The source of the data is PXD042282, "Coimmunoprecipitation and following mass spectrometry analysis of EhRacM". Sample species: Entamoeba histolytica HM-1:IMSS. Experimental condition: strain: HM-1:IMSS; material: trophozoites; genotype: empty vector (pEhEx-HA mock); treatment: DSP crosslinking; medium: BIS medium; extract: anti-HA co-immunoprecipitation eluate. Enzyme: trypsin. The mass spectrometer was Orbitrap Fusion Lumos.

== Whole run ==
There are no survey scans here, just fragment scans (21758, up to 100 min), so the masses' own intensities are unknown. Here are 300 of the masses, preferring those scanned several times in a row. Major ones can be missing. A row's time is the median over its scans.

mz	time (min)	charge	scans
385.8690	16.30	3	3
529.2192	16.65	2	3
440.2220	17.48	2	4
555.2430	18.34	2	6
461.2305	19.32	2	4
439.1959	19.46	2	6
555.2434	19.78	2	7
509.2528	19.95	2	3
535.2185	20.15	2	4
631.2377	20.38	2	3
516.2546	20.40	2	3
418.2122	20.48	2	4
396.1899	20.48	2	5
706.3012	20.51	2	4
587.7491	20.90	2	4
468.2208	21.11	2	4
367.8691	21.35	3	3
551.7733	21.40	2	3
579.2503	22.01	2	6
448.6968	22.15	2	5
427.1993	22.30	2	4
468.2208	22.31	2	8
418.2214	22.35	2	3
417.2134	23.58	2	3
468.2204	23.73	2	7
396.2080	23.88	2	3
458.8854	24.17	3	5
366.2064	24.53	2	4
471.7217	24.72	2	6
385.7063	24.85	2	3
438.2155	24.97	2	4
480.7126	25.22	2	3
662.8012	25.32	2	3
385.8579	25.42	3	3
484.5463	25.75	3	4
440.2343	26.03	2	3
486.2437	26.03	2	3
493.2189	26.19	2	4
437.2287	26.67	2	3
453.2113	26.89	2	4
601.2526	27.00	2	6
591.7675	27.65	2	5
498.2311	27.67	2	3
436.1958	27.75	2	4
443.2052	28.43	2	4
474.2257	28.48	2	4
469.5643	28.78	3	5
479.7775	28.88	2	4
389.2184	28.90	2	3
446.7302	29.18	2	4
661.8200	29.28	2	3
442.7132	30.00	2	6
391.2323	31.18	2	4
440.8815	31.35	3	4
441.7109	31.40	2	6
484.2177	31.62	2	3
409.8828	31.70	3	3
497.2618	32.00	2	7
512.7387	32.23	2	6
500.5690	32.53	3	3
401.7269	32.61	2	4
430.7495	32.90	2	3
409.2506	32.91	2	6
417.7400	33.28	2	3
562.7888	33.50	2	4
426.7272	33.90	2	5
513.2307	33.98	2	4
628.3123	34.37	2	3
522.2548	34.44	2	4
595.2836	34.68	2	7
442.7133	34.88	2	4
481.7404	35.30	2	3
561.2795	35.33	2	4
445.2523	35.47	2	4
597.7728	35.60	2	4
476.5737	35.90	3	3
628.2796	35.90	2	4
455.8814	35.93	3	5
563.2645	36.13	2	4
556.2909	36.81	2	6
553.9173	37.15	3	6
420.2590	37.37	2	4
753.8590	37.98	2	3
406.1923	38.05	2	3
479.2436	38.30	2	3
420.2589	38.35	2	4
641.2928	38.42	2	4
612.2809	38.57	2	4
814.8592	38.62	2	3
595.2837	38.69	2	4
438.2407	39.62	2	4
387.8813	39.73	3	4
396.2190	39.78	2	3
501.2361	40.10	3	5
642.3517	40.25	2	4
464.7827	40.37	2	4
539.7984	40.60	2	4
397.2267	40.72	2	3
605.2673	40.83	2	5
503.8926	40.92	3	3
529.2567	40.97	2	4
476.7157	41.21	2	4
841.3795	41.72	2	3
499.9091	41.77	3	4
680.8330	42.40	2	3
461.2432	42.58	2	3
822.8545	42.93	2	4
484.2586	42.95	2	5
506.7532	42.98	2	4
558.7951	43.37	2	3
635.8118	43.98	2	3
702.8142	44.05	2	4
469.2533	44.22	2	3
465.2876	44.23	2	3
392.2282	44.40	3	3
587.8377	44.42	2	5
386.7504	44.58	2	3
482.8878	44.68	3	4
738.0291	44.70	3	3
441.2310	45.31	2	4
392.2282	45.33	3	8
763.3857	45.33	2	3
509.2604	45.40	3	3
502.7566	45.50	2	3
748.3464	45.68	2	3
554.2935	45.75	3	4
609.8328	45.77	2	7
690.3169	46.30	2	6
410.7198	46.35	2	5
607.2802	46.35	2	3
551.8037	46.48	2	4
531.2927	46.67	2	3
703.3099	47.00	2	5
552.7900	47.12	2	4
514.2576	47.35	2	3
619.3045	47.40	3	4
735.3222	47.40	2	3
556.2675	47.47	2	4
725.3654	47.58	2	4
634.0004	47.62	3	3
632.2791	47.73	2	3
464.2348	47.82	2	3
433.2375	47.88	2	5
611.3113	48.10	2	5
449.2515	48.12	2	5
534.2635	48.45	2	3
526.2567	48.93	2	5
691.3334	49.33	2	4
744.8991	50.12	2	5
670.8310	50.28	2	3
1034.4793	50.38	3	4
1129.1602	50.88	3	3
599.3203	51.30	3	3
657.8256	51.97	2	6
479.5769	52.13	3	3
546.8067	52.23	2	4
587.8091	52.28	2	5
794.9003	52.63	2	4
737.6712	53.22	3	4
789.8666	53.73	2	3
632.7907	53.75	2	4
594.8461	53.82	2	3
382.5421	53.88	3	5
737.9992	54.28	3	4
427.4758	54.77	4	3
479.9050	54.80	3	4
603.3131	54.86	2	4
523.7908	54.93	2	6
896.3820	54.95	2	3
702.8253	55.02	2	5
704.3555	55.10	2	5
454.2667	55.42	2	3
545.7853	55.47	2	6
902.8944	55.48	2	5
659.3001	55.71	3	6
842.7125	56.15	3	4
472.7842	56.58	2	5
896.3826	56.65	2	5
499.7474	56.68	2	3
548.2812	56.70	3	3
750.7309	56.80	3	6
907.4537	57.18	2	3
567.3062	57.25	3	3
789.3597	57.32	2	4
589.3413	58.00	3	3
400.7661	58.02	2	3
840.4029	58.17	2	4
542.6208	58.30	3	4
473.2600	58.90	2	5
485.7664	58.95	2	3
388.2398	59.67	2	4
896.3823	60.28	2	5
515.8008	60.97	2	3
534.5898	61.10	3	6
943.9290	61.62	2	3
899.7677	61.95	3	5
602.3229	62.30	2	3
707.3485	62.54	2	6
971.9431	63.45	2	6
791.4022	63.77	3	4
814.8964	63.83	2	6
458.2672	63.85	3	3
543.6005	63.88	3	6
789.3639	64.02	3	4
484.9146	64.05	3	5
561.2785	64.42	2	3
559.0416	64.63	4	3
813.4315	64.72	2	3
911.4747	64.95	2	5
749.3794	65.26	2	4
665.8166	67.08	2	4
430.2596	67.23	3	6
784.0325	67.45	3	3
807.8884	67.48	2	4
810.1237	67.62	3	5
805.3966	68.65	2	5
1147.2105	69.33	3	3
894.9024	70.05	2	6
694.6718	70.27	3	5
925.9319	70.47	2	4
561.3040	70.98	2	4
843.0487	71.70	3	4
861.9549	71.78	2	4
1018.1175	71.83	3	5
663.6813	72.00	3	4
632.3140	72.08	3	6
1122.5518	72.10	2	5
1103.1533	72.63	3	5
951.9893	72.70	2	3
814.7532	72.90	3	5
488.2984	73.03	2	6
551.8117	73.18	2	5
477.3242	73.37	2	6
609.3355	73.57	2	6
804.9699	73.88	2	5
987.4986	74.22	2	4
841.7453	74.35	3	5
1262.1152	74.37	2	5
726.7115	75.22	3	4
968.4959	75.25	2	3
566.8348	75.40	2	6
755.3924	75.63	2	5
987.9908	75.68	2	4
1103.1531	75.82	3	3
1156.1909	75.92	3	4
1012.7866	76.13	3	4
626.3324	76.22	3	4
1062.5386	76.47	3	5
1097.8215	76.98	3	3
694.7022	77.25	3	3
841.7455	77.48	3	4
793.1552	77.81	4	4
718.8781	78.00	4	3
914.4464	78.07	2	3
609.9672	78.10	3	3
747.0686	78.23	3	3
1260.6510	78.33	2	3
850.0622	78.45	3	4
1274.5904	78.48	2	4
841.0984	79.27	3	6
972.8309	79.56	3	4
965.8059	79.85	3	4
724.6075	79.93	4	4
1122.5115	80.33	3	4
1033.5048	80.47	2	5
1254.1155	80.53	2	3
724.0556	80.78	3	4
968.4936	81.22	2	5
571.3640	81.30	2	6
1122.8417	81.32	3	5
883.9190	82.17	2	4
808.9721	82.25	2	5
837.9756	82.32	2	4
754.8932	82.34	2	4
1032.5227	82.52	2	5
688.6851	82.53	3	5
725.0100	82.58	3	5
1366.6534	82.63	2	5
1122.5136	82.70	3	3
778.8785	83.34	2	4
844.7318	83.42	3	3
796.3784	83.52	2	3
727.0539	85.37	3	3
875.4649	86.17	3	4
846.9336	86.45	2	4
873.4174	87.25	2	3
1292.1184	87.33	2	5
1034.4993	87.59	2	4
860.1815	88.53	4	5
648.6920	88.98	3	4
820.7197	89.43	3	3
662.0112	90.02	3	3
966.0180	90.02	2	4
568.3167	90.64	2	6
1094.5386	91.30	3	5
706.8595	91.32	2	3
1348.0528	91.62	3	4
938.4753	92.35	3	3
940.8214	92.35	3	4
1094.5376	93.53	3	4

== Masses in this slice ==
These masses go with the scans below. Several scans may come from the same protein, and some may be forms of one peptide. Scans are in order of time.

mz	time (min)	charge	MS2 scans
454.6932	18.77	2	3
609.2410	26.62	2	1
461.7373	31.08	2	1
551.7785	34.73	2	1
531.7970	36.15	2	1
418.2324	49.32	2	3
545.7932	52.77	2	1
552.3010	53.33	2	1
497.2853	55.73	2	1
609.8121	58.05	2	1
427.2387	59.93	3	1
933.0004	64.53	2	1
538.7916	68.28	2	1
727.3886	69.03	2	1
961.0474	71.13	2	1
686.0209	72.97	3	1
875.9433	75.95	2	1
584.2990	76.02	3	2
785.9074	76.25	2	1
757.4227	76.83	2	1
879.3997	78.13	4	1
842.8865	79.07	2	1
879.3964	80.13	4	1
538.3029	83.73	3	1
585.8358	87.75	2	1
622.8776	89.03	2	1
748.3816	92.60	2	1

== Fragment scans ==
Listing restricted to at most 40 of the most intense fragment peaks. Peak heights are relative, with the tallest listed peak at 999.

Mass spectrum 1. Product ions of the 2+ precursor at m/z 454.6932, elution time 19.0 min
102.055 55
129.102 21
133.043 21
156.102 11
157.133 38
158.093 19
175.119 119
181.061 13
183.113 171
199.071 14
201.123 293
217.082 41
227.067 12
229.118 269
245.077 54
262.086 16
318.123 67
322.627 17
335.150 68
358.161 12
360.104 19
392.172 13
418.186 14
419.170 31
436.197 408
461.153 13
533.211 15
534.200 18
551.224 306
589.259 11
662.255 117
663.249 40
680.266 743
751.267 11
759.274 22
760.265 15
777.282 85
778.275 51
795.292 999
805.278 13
First choice: LDEDTC(cam)R (almost certain)
Source protein: Grainin, putative (EHI_060380, C4M6J3)
Fragment assignments: 102.06 = imm. E, 133.04 = imm. C(cam), 158.09 = y1-NH3, 175.12 = y1, 199.07 = DT-H2O internal, 201.12 = a2, 217.08 = DT internal, 227.07 = DE-H2O internal, 229.12 = b2, 245.08 = DE internal, 262.09 = TC(cam) internal, 318.12 = y2-NH3, 335.15 = y2, 358.16 = b3, 360.10 = DED internal, 418.19 = y3-H2O, 419.17 = y3-NH3, 436.20 = y3, 461.15 = DEDT internal, 533.21 = y4-H2O, 534.20 = y4-NH3, 551.22 = y4, 662.26 = y5-H2O, 680.27 = y5, 777.28 = y6-H2O, 778.28 = y6-NH3, 795.29 = y6

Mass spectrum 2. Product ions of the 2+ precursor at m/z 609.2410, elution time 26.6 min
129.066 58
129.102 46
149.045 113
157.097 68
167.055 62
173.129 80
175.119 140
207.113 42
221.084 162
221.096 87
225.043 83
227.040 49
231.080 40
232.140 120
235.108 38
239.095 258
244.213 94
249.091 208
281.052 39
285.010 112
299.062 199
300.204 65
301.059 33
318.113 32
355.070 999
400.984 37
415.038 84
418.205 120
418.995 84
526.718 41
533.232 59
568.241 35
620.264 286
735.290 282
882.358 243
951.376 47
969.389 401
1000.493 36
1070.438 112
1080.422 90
First choice: M(ox)TSFDSDNER (almost certain)
Source protein: Uncharacterized protein (EHI_051810, C4LY75)
Fragment assignments: 175.12 = y1, 207.11 = SF-CO internal, 221.10 = a2, 231.08 = b2-H2O, 235.11 = SF internal, 249.09 = b2, 318.11 = b3-H2O, 418.21 = y3, 526.72 = y9-H2O^2+, 533.23 = y4, 620.26 = y5, 735.29 = y6, 882.36 = y7, 951.38 = y8-H2O, 969.39 = y8, 1070.44 = y9

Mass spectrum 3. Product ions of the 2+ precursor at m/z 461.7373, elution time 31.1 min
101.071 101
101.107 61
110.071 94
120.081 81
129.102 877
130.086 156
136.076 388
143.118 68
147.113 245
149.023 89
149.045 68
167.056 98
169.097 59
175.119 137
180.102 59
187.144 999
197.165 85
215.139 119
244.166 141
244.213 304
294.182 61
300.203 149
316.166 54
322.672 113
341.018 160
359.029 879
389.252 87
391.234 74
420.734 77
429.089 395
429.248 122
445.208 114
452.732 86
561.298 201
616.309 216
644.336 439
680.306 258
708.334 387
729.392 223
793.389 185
First choice: TIM(ox)GDTLR (almost certain)
Source protein: Uncharacterized protein (EHI_051810, C4LY75)
Fragment assignments: 175.12 = y1, 187.14 = a2, 215.14 = b2, 389.25 = y3, 452.73 = precursor-H2O^2+, 561.30 = y5, 644.34 = y6-CH4SO, 708.33 = y6

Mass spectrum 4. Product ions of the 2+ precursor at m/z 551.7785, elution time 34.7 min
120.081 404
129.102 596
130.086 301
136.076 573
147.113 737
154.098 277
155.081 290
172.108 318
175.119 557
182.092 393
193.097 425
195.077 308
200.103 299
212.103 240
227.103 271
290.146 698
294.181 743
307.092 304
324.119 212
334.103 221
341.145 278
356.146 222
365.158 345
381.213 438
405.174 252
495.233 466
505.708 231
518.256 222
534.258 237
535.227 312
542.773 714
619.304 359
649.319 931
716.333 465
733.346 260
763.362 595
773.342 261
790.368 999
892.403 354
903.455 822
First choice: QALGNTIDDR (almost certain)
Source protein: Uncharacterized protein (EHI_007490, C4LYC1)
Fragment assignments: 172.11 = a2, 175.12 = y1, 182.09 = b2-H2O, 200.10 = b2, 290.15 = y2, 405.17 = y3, 518.26 = y4, 542.77 = precursor-H2O^2+, 619.30 = y5, 733.35 = y6, 773.34 = y7-NH3, 790.37 = y7, 903.46 = y8
Probably co-isolated: NPENPEEFK (2+, m/z 552.25): 147.11 = y1, 212.10 = b2, 294.18 = y2, 341.15 = b3, 649.32 = y5, 763.36 = y6, 892.40 = y7

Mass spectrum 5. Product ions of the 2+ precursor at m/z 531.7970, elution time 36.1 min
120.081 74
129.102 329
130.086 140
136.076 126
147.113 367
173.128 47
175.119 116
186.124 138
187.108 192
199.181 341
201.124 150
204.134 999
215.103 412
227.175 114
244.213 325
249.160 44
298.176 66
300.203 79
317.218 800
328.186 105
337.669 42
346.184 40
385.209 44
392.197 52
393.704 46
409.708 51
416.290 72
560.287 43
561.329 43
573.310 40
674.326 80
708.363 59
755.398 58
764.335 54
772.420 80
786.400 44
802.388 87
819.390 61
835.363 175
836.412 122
First choice: IIQM(ox)ATLEK (almost certain)
Source protein: Ras guanine nucleotide exchange factor, putative (EHI_148500, C4LT20)
Fragment assignments: 129.10 = y1-H2O, 130.09 = y1-NH3, 147.11 = y1, 199.18 = a2, 227.18 = b2, 409.71 = y7-H2O^2+, 561.33 = y5, 573.31 = b5, 708.36 = y6, 772.42 = y7-CH4SO, 819.39 = y7-NH3, 836.41 = y7

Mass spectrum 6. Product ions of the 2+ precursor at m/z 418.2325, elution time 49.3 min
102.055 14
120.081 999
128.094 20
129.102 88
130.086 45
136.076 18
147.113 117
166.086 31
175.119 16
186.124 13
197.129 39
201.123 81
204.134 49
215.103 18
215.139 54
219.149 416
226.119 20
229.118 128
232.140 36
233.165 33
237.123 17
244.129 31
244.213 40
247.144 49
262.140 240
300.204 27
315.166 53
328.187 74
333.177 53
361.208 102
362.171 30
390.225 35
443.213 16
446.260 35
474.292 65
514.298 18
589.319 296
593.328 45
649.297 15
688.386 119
First choice: FVDLVDK (almost certain)
Source protein: Grainin, putative (EHI_060380, C4M6J3)
Fragment assignments: 120.08 = imm. F, 129.10 = y1-H2O, 130.09 = y1-NH3, 147.11 = y1, 201.12 = DL-CO internal, 215.10 = VD internal, 219.15 = a2, 229.12 = DL internal, 244.13 = y2-H2O, 247.14 = b2, 262.14 = y2, 328.19 = VDL internal, 361.21 = y3, 362.17 = b3, 443.21 = DLVD internal, 474.29 = y4, 589.32 = y5, 688.39 = y6

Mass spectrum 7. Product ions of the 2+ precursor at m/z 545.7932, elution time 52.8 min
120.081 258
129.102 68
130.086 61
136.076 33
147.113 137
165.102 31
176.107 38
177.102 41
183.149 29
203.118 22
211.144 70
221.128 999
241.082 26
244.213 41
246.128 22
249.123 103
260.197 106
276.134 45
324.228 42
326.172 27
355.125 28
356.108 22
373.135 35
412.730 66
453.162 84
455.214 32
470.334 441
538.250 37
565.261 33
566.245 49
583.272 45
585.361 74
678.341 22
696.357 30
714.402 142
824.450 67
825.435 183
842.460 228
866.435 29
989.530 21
First choice: TFQEDPLIK (almost certain)
Source protein: Grainin, putative (EHI_060380, C4M6J3)
Fragment assignments: 120.08 = imm. F, 129.10 = y1-H2O, 130.09 = y1-NH3, 147.11 = y1, 183.15 = PL-CO internal, 211.14 = PL internal, 221.13 = a2, 249.12 = b2, 260.20 = y2, 276.13 = FQ internal, 324.23 = PLI internal, 326.17 = DPL internal, 355.13 = QED-H2O internal, 373.14 = QED internal, 412.73 = y7-H2O^2+, 455.21 = EDPL internal, 470.33 = y4, 585.36 = y5, 714.40 = y6, 824.45 = y7-H2O, 825.44 = y7-NH3, 842.46 = y7, 989.53 = y8

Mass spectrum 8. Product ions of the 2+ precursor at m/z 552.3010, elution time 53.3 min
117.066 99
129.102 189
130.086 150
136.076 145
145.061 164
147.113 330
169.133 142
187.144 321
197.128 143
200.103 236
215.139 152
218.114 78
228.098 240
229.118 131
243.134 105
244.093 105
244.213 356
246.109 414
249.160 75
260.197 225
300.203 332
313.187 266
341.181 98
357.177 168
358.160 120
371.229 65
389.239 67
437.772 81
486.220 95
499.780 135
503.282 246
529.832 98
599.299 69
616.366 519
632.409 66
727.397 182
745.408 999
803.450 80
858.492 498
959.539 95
First choice: SGTLELNELK (almost certain)
Source protein: Grainin, putative (EHI_060380, C4M6J3)
Fragment assignments: 117.07 = a2, 129.10 = y1-H2O, 130.09 = y1-NH3, 145.06 = b2, 147.11 = y1, 187.14 = TL-CO internal, 197.13 = TL-H2O internal, 215.14 = TL internal, 218.11 = a3, 228.10 = b3-H2O, 243.13 = LE internal, 244.09 = NE internal, 246.11 = b3, 260.20 = y2, 341.18 = b4-H2O, 357.18 = ELN internal, 371.23 = y3-H2O, 389.24 = y3, 486.22 = ELNE internal, 499.78 = y9-H2O^2+, 503.28 = y4, 616.37 = y5, 727.40 = y6-H2O, 745.41 = y6, 858.49 = y7, 959.54 = y8

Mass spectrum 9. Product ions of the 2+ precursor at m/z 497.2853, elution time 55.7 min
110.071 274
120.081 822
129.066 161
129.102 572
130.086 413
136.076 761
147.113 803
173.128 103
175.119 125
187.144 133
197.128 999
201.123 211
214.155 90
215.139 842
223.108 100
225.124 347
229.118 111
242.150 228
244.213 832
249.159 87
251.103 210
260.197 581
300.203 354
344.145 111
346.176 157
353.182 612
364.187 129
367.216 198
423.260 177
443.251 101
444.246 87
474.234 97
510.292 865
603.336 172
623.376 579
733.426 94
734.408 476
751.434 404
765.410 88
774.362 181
First choice: ELQISYIK (almost certain)
Source protein: Uncharacterized protein (EHI_007490, C4LYC1)
Fragment assignments: 129.10 = y1-H2O, 130.09 = y1-NH3, 136.08 = imm. Y, 147.11 = y1, 173.13 = IS-CO internal, 201.12 = IS internal, 214.16 = LQ-CO internal, 215.14 = a2, 223.11 = SY-CO internal, 225.12 = b2-H2O, 242.15 = LQ internal, 251.10 = SY internal, 260.20 = y2, 346.18 = ISY-H2O internal, 353.18 = b3-H2O, 364.19 = ISY internal, 367.22 = y6-H2O^2+, 423.26 = y3, 510.29 = y4, 623.38 = y5, 733.43 = y6-H2O, 734.41 = y6-NH3, 751.43 = y6

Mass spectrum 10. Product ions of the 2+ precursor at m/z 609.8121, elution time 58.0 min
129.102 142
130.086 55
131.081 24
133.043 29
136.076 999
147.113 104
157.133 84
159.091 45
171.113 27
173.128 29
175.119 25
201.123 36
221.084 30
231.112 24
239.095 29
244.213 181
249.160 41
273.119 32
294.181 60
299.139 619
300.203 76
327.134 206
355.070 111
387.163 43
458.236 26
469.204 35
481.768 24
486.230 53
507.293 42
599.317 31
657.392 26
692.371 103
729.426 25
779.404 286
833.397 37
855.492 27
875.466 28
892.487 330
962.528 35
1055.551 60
First choice: YYLSGQNVFK (almost certain)
Source protein: Uncharacterized protein (EHI_007490, C4LYC1)
Fragment assignments: 129.10 = y1-H2O, 130.09 = y1-NH3, 136.08 = imm. Y, 147.11 = y1, 173.13 = LS-CO internal, 201.12 = LS internal, 273.12 = SGQ internal, 294.18 = y2, 299.14 = a2, 327.13 = b2, 387.16 = SGQN internal, 507.29 = y4, 692.37 = y6, 779.40 = y7, 875.47 = y8-NH3, 892.49 = y8, 1055.55 = y9

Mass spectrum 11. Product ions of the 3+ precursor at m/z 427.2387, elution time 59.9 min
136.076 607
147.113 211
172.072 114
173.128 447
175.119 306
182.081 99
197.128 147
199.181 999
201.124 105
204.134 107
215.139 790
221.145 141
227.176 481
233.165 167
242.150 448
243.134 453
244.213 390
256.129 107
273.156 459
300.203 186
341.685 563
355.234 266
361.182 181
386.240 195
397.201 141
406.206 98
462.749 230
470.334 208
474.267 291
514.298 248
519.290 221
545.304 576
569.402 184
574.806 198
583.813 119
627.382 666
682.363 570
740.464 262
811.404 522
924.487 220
First choice: IELLEHALGER (almost certain)
Source protein: Uncharacterized protein (EHI_051810, C4LY75)
Fragment assignments: 175.12 = y1, 199.18 = LL-CO internal, 215.14 = a2, 227.18 = LL internal, 242.15 = ALG internal, 243.13 = b2, 273.16 = y5^2+, 341.69 = y6^2+, 361.18 = y3, 397.20 = y7-H2O^2+, 406.21 = y7^2+, 462.75 = y8^2+, 474.27 = y4, 519.29 = y9^2+, 545.30 = y5, 574.81 = y10-H2O^2+, 583.81 = y10^2+, 682.36 = y6, 811.40 = y7, 924.49 = y8

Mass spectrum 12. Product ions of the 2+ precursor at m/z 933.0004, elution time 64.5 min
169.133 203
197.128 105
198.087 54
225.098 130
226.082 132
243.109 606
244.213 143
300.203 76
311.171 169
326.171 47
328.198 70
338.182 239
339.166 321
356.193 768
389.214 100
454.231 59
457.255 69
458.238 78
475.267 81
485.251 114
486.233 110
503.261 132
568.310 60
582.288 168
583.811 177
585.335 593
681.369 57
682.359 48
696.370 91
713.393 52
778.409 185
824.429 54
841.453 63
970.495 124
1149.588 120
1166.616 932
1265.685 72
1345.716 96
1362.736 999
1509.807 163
First choice: QNLFPVPVEQQPVNQK (almost certain)
Source protein: Uncharacterized protein (EHI_007490, C4LYC1)
Fragment assignments: 169.13 = PV-CO internal, 197.13 = PV internal, 225.10 = b2-H2O, 226.08 = b2-NH3, 243.11 = b2, 311.17 = PVN internal, 326.17 = PVE internal, 328.20 = a3, 338.18 = b3-H2O, 339.17 = b3-NH3, 356.19 = b3, 389.21 = y3, 454.23 = PVEQ internal, 475.27 = a4, 485.25 = b4-H2O, 486.23 = b4-NH3, 503.26 = b4, 568.31 = y5-NH3, 582.29 = PVEQQ internal, 583.81 = y10^2+, 585.34 = y5, 681.37 = b6-H2O, 682.36 = b6-NH3, 696.37 = y6-NH3, 713.39 = y6, 824.43 = y7-NH3, 841.45 = y7, 970.50 = y8, 1149.59 = y10-NH3, 1166.62 = y10, 1265.69 = y11, 1345.72 = y12-NH3, 1362.74 = y12, 1509.81 = y13

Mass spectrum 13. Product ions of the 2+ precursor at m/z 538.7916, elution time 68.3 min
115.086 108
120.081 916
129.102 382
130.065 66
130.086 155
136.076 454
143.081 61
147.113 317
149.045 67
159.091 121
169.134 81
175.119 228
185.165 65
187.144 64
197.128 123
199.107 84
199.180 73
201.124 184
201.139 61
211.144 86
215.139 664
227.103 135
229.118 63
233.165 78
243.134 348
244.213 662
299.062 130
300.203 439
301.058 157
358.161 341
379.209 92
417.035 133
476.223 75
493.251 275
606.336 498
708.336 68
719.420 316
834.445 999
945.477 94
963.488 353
First choice: LEDILNGFR (almost certain)
Source protein: UBA domain-containing protein (EHI_005860, C4M2M1)
Fragment assignments: 120.08 = imm. F, 175.12 = y1, 201.12 = DI-CO internal, 215.14 = a2, 229.12 = DI internal, 243.13 = b2, 358.16 = b3, 379.21 = y3, 476.22 = y4-NH3, 493.25 = y4, 606.34 = y5, 719.42 = y6, 834.45 = y7, 945.48 = y8-H2O, 963.49 = y8

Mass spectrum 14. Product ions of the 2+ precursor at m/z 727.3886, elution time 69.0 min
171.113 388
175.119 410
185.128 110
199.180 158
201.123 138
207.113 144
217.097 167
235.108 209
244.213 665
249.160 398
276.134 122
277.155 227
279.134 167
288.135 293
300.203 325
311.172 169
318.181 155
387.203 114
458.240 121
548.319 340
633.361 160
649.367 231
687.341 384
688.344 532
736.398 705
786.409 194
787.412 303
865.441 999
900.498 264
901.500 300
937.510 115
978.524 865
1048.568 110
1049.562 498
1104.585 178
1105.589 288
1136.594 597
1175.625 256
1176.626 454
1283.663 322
First choice: AVFSALESTPIYR (almost certain)
Source protein: Ras guanine nucleotide exchange factor, putative (EHI_148500, C4LT20)
Fragment assignments: 171.11 = b2, 175.12 = y1, 185.13 = AL internal, 207.11 = FS-CO internal, 217.10 = FS-H2O internal, 235.11 = FS internal, 249.16 = IY-CO internal, 277.16 = IY internal, 318.18 = b3, 387.20 = b4-H2O, 458.24 = b5-H2O, 548.32 = y4, 649.37 = y5, 736.40 = y6, 865.44 = y7, 978.52 = y8, 1049.56 = y9, 1136.59 = y10, 1283.66 = y11

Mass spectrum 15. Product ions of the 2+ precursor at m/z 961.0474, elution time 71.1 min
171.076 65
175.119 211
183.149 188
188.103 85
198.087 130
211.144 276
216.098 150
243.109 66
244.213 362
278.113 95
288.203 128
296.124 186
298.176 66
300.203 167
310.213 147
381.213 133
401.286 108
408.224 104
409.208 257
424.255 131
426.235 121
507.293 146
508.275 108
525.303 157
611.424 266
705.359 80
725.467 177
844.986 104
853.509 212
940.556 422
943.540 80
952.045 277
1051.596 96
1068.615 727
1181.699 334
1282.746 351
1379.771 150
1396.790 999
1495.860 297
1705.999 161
First choice: QSPLVNTIQSQNPILLR (almost certain)
Source protein: Uncharacterized protein (EHI_007490, C4LYC1)
Fragment assignments: 175.12 = y1, 183.15 = PL-CO internal, 188.10 = a2, 198.09 = b2-H2O, 211.14 = PL internal, 216.10 = b2, 243.11 = QN internal, 288.20 = y2, 296.12 = b3-NH3, 298.18 = SPL internal, 310.21 = PLV internal, 401.29 = y3, 408.22 = b4-H2O, 409.21 = b4-NH3, 424.26 = PLVN internal, 426.24 = b4, 507.29 = b5-H2O, 508.28 = b5-NH3, 525.30 = b5, 611.42 = y5, 725.47 = y6, 844.99 = y15-NH3^2+, 940.56 = y8, 952.05 = precursor-H2O^2+, 1051.60 = y9-NH3, 1068.62 = y9, 1181.70 = y10, 1282.75 = y11, 1379.77 = y12-NH3, 1396.79 = y12, 1495.86 = y13, 1706.00 = y15

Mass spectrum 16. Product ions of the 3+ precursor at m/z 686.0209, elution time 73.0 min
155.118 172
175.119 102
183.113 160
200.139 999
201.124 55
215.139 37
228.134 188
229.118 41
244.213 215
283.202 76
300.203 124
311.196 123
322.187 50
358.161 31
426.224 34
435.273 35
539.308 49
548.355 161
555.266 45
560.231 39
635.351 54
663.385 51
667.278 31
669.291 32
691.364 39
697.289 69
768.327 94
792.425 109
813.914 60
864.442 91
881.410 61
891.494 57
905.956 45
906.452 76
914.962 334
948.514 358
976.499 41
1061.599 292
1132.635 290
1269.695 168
First choice: NITTNNEHALGVEDLLFR (almost certain)
Source protein: UBA domain-containing protein (EHI_005860, C4M2M1)
Fragment assignments: 175.12 = y1, 200.14 = a2, 201.12 = VE-CO internal, 215.14 = IT internal, 228.13 = b2, 229.12 = VE internal, 322.19 = y2, 358.16 = EDL internal, 435.27 = y3, 548.36 = y4, 635.35 = y11^2+, 663.39 = y5, 691.36 = y12-NH3^2+, 792.43 = y6, 813.91 = y14^2+, 864.44 = y15^2+, 891.49 = y7, 905.96 = y16-H2O^2+, 906.45 = y16-NH3^2+, 914.96 = y16^2+, 948.51 = y8, 1061.60 = y9, 1132.64 = y10, 1269.70 = y11

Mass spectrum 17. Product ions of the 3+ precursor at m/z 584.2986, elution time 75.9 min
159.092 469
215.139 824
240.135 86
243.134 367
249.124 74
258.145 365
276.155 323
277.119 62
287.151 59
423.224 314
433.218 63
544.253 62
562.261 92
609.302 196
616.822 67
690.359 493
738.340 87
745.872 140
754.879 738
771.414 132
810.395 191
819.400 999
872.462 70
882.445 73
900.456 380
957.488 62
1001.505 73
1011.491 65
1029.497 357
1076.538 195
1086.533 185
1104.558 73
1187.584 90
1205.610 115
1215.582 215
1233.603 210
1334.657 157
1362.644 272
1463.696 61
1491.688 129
First choice: IEEFRPLQEWFEK (highly likely); or IEEFRPQLEWFEK (less likely)
Source protein: Grainin, putative (EHI_060380, C4M6J3)
Fragment assignments (first sequence): 159.09 = imm. W, 215.14 = a2, 243.13 = b2, 249.12 = EF-CO internal, 258.15 = y2-H2O, 276.16 = y2, 277.12 = EF internal, 423.22 = y3, 433.22 = EFR internal, 562.26 = EEFR internal, 609.30 = y4, 616.82 = y9^2+, 690.36 = y10^2+, 738.34 = y5, 745.87 = y11-H2O^2+, 754.88 = y11^2+, 810.40 = y12-H2O^2+, 819.40 = y12^2+, 1076.54 = y8

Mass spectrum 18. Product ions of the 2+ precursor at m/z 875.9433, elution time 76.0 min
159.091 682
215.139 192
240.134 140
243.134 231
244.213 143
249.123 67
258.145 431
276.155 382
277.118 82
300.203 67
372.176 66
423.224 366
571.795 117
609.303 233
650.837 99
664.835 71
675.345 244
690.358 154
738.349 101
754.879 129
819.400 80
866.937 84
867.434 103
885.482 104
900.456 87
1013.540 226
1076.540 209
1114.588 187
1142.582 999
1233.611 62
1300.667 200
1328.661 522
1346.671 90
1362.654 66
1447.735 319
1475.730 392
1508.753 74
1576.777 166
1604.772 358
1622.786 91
The same neutral mass as scan 17, in a different charge state and at about the same time. The peaks in common include scan 17's y2, y3, y4, y5, y8, y10^2+, y11^2+ and y12^2+.
First choice: IEEFRPLQEWFEK (almost certain)
Source protein: Grainin, putative (EHI_060380, C4M6J3)
Fragment assignments: 159.09 = imm. W, 215.14 = a2, 243.13 = b2, 249.12 = EF-CO internal, 258.15 = y2-H2O, 276.16 = y2, 277.12 = EF internal, 372.18 = b3, 423.22 = y3, 571.80 = b9^2+, 609.30 = y4, 664.84 = b10^2+, 675.35 = b5, 690.36 = y10^2+, 738.35 = y5, 754.88 = y11^2+, 819.40 = y12^2+, 866.94 = precursor-H2O^2+, 867.43 = precursor-NH3^2+, 885.48 = b7, 1013.54 = b8, 1076.54 = y8, 1114.59 = a9, 1142.58 = b9, 1300.67 = a10, 1328.66 = b10, 1447.74 = a11, 1475.73 = b11, 1508.75 = y11, 1576.78 = a12, 1604.77 = b12

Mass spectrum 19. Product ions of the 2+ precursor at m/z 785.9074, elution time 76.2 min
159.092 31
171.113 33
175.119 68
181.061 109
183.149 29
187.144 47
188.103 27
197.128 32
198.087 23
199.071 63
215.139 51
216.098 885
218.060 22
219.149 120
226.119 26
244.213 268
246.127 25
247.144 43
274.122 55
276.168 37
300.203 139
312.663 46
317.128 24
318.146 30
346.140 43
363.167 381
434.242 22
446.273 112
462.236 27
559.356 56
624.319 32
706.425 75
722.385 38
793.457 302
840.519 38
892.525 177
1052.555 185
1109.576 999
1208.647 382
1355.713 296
First choice: SQFVGC(cam)VSFLGLTR (almost certain)
Source protein: Grainin, putative (EHI_060380, C4M6J3)
Fragment assignments: 171.11 = LG internal, 175.12 = y1, 187.14 = LT-CO internal, 188.10 = a2, 197.13 = LT-H2O internal, 198.09 = b2-H2O, 199.07 = b2-NH3, 215.14 = LT internal, 216.10 = b2, 218.06 = GC(cam) internal, 219.15 = FV-CO internal, 247.14 = FV internal, 276.17 = y2, 317.13 = VGC(cam) internal, 346.14 = b3-NH3, 363.17 = b3, 434.24 = a4, 446.27 = y4, 462.24 = b4, 559.36 = y5, 706.43 = y6, 793.46 = y7, 892.53 = y8, 1052.56 = y9, 1109.58 = y10, 1208.65 = y11, 1355.71 = y12

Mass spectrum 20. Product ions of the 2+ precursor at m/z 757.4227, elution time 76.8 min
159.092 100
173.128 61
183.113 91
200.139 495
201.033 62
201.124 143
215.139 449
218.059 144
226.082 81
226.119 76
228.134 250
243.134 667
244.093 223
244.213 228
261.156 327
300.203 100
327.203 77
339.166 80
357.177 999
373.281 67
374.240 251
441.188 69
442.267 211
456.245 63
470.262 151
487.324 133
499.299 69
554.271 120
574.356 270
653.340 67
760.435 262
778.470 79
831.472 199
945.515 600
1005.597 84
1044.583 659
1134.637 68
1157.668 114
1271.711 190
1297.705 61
First choice: IENIVNAWSIINK (almost certain)
Source protein: Uncharacterized protein (EHI_007490, C4LYC1)
Fragment assignments: 159.09 = imm. W, 173.13 = SI-CO internal, 183.11 = SI-H2O internal, 200.14 = NI-CO internal, 201.12 = SI internal, 215.14 = a2, 226.08 = EN-H2O internal, 228.13 = NI internal, 243.13 = b2, 244.09 = EN internal, 261.16 = y2, 327.20 = NIV internal, 339.17 = b3-H2O, 357.18 = b3, 374.24 = y3, 442.27 = a4, 456.25 = ENIV internal, 470.26 = b4, 487.32 = y4, 574.36 = y5, 760.44 = y6, 831.47 = y7, 945.52 = y8, 1044.58 = y9, 1157.67 = y10, 1271.71 = y11

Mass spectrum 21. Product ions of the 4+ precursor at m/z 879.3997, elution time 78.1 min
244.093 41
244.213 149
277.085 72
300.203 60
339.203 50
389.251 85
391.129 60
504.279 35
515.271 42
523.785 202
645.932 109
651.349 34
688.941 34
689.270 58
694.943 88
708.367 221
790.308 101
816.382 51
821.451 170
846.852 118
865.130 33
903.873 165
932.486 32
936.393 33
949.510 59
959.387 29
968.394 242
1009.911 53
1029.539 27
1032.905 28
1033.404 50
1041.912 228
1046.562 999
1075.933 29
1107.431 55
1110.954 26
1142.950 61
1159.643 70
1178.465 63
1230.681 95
First choice: TFTHFDADHSGTM(ox)DLNEM(ox)MAALPQLGFDITR (highly likely); or TFTHFDADHSGTM(ox)DLNEMM(ox)AALPQLGFDITR (less likely)
Source protein: Grainin, putative (EHI_060380, C4M6J3)
Fragment assignments (first sequence): 244.09 = NE internal, 277.09 = EM(ox) internal, 339.20 = LPQ internal, 389.25 = y3, 391.13 = NEM(ox) internal, 504.28 = y4, 515.27 = y9-NH3^2+, 523.79 = y9^2+, 645.93 = b17^3+, 651.35 = y5, 694.94 = b18^3+, 708.37 = y6, 790.31 = b14^2+, 821.45 = y7, 846.85 = b15^2+, 903.87 = b16^2+, 932.49 = y8-NH3, 949.51 = y8, 959.39 = b17-H2O^2+, 968.39 = b17^2+, 1029.54 = y9-NH3, 1032.91 = b18-H2O^2+, 1033.40 = b18-NH3^2+, 1041.91 = b18^2+, 1046.56 = y9, 1107.43 = b19^2+, 1142.95 = b20^2+, 1159.64 = y10, 1178.47 = b21^2+, 1230.68 = y11

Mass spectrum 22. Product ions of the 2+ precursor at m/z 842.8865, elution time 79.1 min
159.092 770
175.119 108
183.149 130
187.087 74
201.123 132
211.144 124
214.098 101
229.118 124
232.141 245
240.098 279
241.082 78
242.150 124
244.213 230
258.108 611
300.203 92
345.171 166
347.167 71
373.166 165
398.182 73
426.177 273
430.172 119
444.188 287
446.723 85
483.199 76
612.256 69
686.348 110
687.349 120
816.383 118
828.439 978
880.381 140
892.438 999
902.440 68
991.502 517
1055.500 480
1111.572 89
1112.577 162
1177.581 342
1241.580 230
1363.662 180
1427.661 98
First choice: EQWWYPLC(cam)M(ox)SLR (highly likely)
Source protein: Grainin, putative (EHI_060380, C4M6J3)
Fragment assignments: 159.09 = imm. W, 175.12 = y1, 183.15 = PL-CO internal, 201.12 = SL internal, 211.14 = PL internal, 240.10 = b2-H2O, 241.08 = b2-NH3, 258.11 = b2, 345.17 = WW-CO internal, 373.17 = WW internal, 426.18 = b3-H2O, 444.19 = b3, 446.72 = y7^2+, 612.26 = b4-H2O, 828.44 = y7-CH4SO, 892.44 = y7, 991.50 = y8-CH4SO, 1055.50 = y8, 1177.58 = y9-CH4SO, 1241.58 = y9, 1363.66 = y10-CH4SO, 1427.66 = y10

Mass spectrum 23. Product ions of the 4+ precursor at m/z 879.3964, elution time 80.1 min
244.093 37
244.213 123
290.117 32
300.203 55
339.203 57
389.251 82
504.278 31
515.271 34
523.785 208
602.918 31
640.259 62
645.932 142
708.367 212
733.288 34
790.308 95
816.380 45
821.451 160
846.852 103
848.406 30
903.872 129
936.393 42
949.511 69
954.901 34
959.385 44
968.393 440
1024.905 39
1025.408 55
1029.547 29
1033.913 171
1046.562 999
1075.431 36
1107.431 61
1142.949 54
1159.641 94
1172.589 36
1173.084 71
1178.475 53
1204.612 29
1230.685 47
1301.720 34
The same precursor as scan 21, but 2 min later. A modification may sit on another residue here, which would move the fragments between the two sites. Recurring here: scan 21's y4, y6, y7, y8, y9, y9^2+, y10 and y11.
First choice: TFTHFDADHSGTM(ox)DLNEMM(ox)AALPQLGFDITR (highly likely); or TFTHFDADHSGTM(ox)DLNEM(ox)MAALPQLGFDITR (less likely)
Source protein: Grainin, putative (EHI_060380, C4M6J3)
Fragment assignments (first sequence): 244.09 = NE internal, 290.12 = M(ox)AA internal, 339.20 = LPQ internal, 389.25 = y3, 504.28 = y4, 515.27 = y9-NH3^2+, 523.79 = y9^2+, 602.92 = b16^3+, 645.93 = b17^3+, 708.37 = y6, 790.31 = b14^2+, 821.45 = y7, 846.85 = b15^2+, 903.87 = b16^2+, 949.51 = y8, 959.39 = b17-H2O^2+, 968.39 = b17^2+, 1024.91 = b18-H2O^2+, 1025.41 = b18-NH3^2+, 1033.91 = b18^2+, 1046.56 = y9, 1107.43 = b19^2+, 1142.95 = b20^2+, 1159.64 = y10, 1178.48 = b21^2+, 1230.69 = y11, 1301.72 = y12

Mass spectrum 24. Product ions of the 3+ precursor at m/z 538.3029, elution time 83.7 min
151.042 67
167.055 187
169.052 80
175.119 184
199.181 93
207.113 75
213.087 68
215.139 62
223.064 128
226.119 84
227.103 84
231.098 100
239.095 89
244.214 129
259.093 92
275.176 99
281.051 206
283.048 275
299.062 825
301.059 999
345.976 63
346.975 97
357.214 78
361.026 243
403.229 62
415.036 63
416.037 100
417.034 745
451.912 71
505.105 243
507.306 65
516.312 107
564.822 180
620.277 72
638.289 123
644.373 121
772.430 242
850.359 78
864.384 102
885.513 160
First choice: EELIDKLQQLLDR (almost certain)
Source protein: Ras guanine nucleotide exchange factor, putative (EHI_148500, C4LT20)
Fragment assignments: 175.12 = y1, 231.10 = a2, 259.09 = b2, 403.23 = y3, 507.31 = y8^2+, 516.31 = y4, 564.82 = y9^2+, 644.37 = y5, 772.43 = y6, 885.51 = y7

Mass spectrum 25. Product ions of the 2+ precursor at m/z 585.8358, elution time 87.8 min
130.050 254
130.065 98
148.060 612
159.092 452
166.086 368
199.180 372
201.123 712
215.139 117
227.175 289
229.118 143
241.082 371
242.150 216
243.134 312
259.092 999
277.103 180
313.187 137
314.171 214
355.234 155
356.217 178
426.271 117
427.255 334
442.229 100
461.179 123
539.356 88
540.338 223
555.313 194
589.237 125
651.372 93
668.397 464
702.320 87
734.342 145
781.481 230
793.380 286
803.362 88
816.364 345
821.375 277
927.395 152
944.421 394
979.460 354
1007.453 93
First choice: ILEALQLLEE (almost certain)
Source protein: Uncharacterized protein (EHI_007490, C4LYC1)
Fragment assignments: 130.05 = y1-H2O, 148.06 = y1, 199.18 = a2, 215.14 = LE-CO internal, 227.18 = b2, 242.15 = LQ internal, 243.13 = LE internal, 259.09 = y2-H2O, 277.10 = y2, 313.19 = ALQ internal, 314.17 = LEA internal, 355.23 = LQL internal, 356.22 = b3, 426.27 = ALQL internal, 427.26 = b4, 442.23 = EALQ internal, 540.34 = b5, 651.37 = b6-NH3, 668.40 = b6, 781.48 = b7

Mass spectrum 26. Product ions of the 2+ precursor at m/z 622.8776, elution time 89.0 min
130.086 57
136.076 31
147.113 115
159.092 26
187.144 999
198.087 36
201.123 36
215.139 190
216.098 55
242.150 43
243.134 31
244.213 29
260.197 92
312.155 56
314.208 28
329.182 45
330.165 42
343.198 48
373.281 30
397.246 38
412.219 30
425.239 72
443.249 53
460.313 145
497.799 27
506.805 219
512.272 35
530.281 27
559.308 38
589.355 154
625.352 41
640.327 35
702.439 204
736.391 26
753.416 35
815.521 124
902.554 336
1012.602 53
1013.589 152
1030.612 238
First choice: TLQSLLESIIK (almost certain)
Source protein: Uncharacterized protein (EHI_051810, C4LY75)
Fragment assignments: 130.09 = y1-NH3, 147.11 = y1, 187.14 = a2, 198.09 = QS-H2O internal, 201.12 = SL internal, 215.14 = b2, 216.10 = QS internal, 242.15 = LQ internal, 243.13 = LE internal, 260.20 = y2, 312.16 = LES-H2O internal, 314.21 = SLL internal, 329.18 = LQS internal, 330.17 = LES internal, 343.20 = b3, 373.28 = y3, 412.22 = b4-H2O, 443.25 = SLLE internal, 460.31 = y4, 506.81 = y9-H2O^2+, 589.36 = y5, 702.44 = y6, 815.52 = y7, 902.55 = y8, 1012.60 = y9-H2O, 1013.59 = y9-NH3, 1030.61 = y9

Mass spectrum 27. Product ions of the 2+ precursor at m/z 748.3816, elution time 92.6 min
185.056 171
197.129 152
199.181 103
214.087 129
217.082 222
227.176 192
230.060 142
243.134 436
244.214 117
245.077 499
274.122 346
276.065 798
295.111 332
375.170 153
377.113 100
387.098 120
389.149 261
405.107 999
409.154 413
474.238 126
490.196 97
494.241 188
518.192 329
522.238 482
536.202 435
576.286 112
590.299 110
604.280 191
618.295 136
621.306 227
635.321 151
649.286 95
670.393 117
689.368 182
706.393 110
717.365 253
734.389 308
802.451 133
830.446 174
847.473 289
First choice: FM(ox)NLVLLIC(cam)DEL (almost certain)
Source protein: Grainin, putative (EHI_060380, C4M6J3)
Fragment assignments: 243.13 = y2-H2O, 295.11 = b2, 375.17 = M(ox)NL internal, 387.10 = C(cam)DE-H2O internal, 389.15 = IC(cam)D internal, 405.11 = C(cam)DE internal, 409.15 = b3, 474.24 = M(ox)NLV internal, 494.24 = a4, 518.19 = y4-H2O, 522.24 = b4, 536.20 = y4, 604.28 = b5-NH3, 621.31 = b5, 649.29 = y5, 670.39 = b6-CH4SO, 706.39 = a6, 717.37 = b6-NH3, 734.39 = b6, 830.45 = b7-NH3, 847.47 = b7

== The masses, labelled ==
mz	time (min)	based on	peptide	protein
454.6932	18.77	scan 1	LDEDTC(cam)R	Grainin, putative (C4M6J3)
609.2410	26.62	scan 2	M(ox)TSFDSDNER	Uncharacterized protein (C4LY75)
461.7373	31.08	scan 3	TIM(ox)GDTLR	Uncharacterized protein (C4LY75)
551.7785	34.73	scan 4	QALGNTIDDR	Uncharacterized protein (C4LYC1)
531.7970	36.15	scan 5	IIQM(ox)ATLEK	Ras guanine nucleotide exchange factor, putative (C4LT20)
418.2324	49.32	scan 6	FVDLVDK	Grainin, putative (C4M6J3)
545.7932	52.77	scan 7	TFQEDPLIK	Grainin, putative (C4M6J3)
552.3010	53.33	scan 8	SGTLELNELK	Grainin, putative (C4M6J3)
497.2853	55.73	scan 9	ELQISYIK	Uncharacterized protein (C4LYC1)
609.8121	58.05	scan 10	YYLSGQNVFK	Uncharacterized protein (C4LYC1)
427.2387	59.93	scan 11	IELLEHALGER	Uncharacterized protein (C4LY75)
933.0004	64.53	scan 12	QNLFPVPVEQQPVNQK	Uncharacterized protein (C4LYC1)
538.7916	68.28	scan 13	LEDILNGFR	UBA domain-containing protein (C4M2M1)
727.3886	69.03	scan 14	AVFSALESTPIYR	Ras guanine nucleotide exchange factor, putative (C4LT20)
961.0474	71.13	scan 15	QSPLVNTIQSQNPILLR	Uncharacterized protein (C4LYC1)
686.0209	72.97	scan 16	NITTNNEHALGVEDLLFR	UBA domain-containing protein (C4M2M1)
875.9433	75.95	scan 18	IEEFRPLQEWFEK	Grainin, putative (C4M6J3)
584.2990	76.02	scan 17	IEEFRPLQEWFEK	Grainin, putative (C4M6J3)
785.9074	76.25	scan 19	SQFVGC(cam)VSFLGLTR	Grainin, putative (C4M6J3)
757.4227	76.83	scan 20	IENIVNAWSIINK	Uncharacterized protein (C4LYC1)
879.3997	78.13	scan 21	TFTHFDADHSGTM(ox)DLNEM(ox)MAALPQLGFDITR (site uncertain)	Grainin, putative (C4M6J3)
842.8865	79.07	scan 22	EQWWYPLC(cam)M(ox)SLR	Grainin, putative (C4M6J3)
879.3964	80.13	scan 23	TFTHFDADHSGTM(ox)DLNEMM(ox)AALPQLGFDITR (site uncertain)	Grainin, putative (C4M6J3)
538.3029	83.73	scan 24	EELIDKLQQLLDR	Ras guanine nucleotide exchange factor, putative (C4LT20)
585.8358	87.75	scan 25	ILEALQLLEE	Uncharacterized protein (C4LYC1)
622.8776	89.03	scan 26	TLQSLLESIIK	Uncharacterized protein (C4LY75)
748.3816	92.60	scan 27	FM(ox)NLVLLIC(cam)DEL	Grainin, putative (C4M6J3)

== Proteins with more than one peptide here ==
- Scans 1, 6, 7, 8, 17, 18, 19, 21, 22, 23 and 27: 9 peptides of Grainin, putative (EHI_060380, C4M6J3). These scans cover residues 21-54, 60-69, 79-85, 110-147, 169-182 and 204-215 of its 215 residues.
- Scans 2, 3, 11 and 26: 4 peptides of Uncharacterized protein (EHI_051810, C4LY75). These scans cover residues 9-18, 127-134, 302-312 and 392-402 of its 479 residues.
- Scans 4, 9, 10, 12, 15, 20 and 25: 7 peptides of Uncharacterized protein (EHI_007490, C4LYC1). These scans cover residues 46-63, 69-78, 186-201, 296-312, 322-334 and 351-360 of its 360 residues.
- Scans 5, 14 and 24: 3 peptides of Ras guanine nucleotide exchange factor, putative (EHI_148500, C4LT20). These scans cover residues 73-81, 165-177 and 323-335 of its 493 residues.
- Scans 13 and 16: 2 peptides of UBA domain-containing protein (EHI_005860, C4M2M1). These scans cover residues 191-208 and 216-224 of its 265 residues.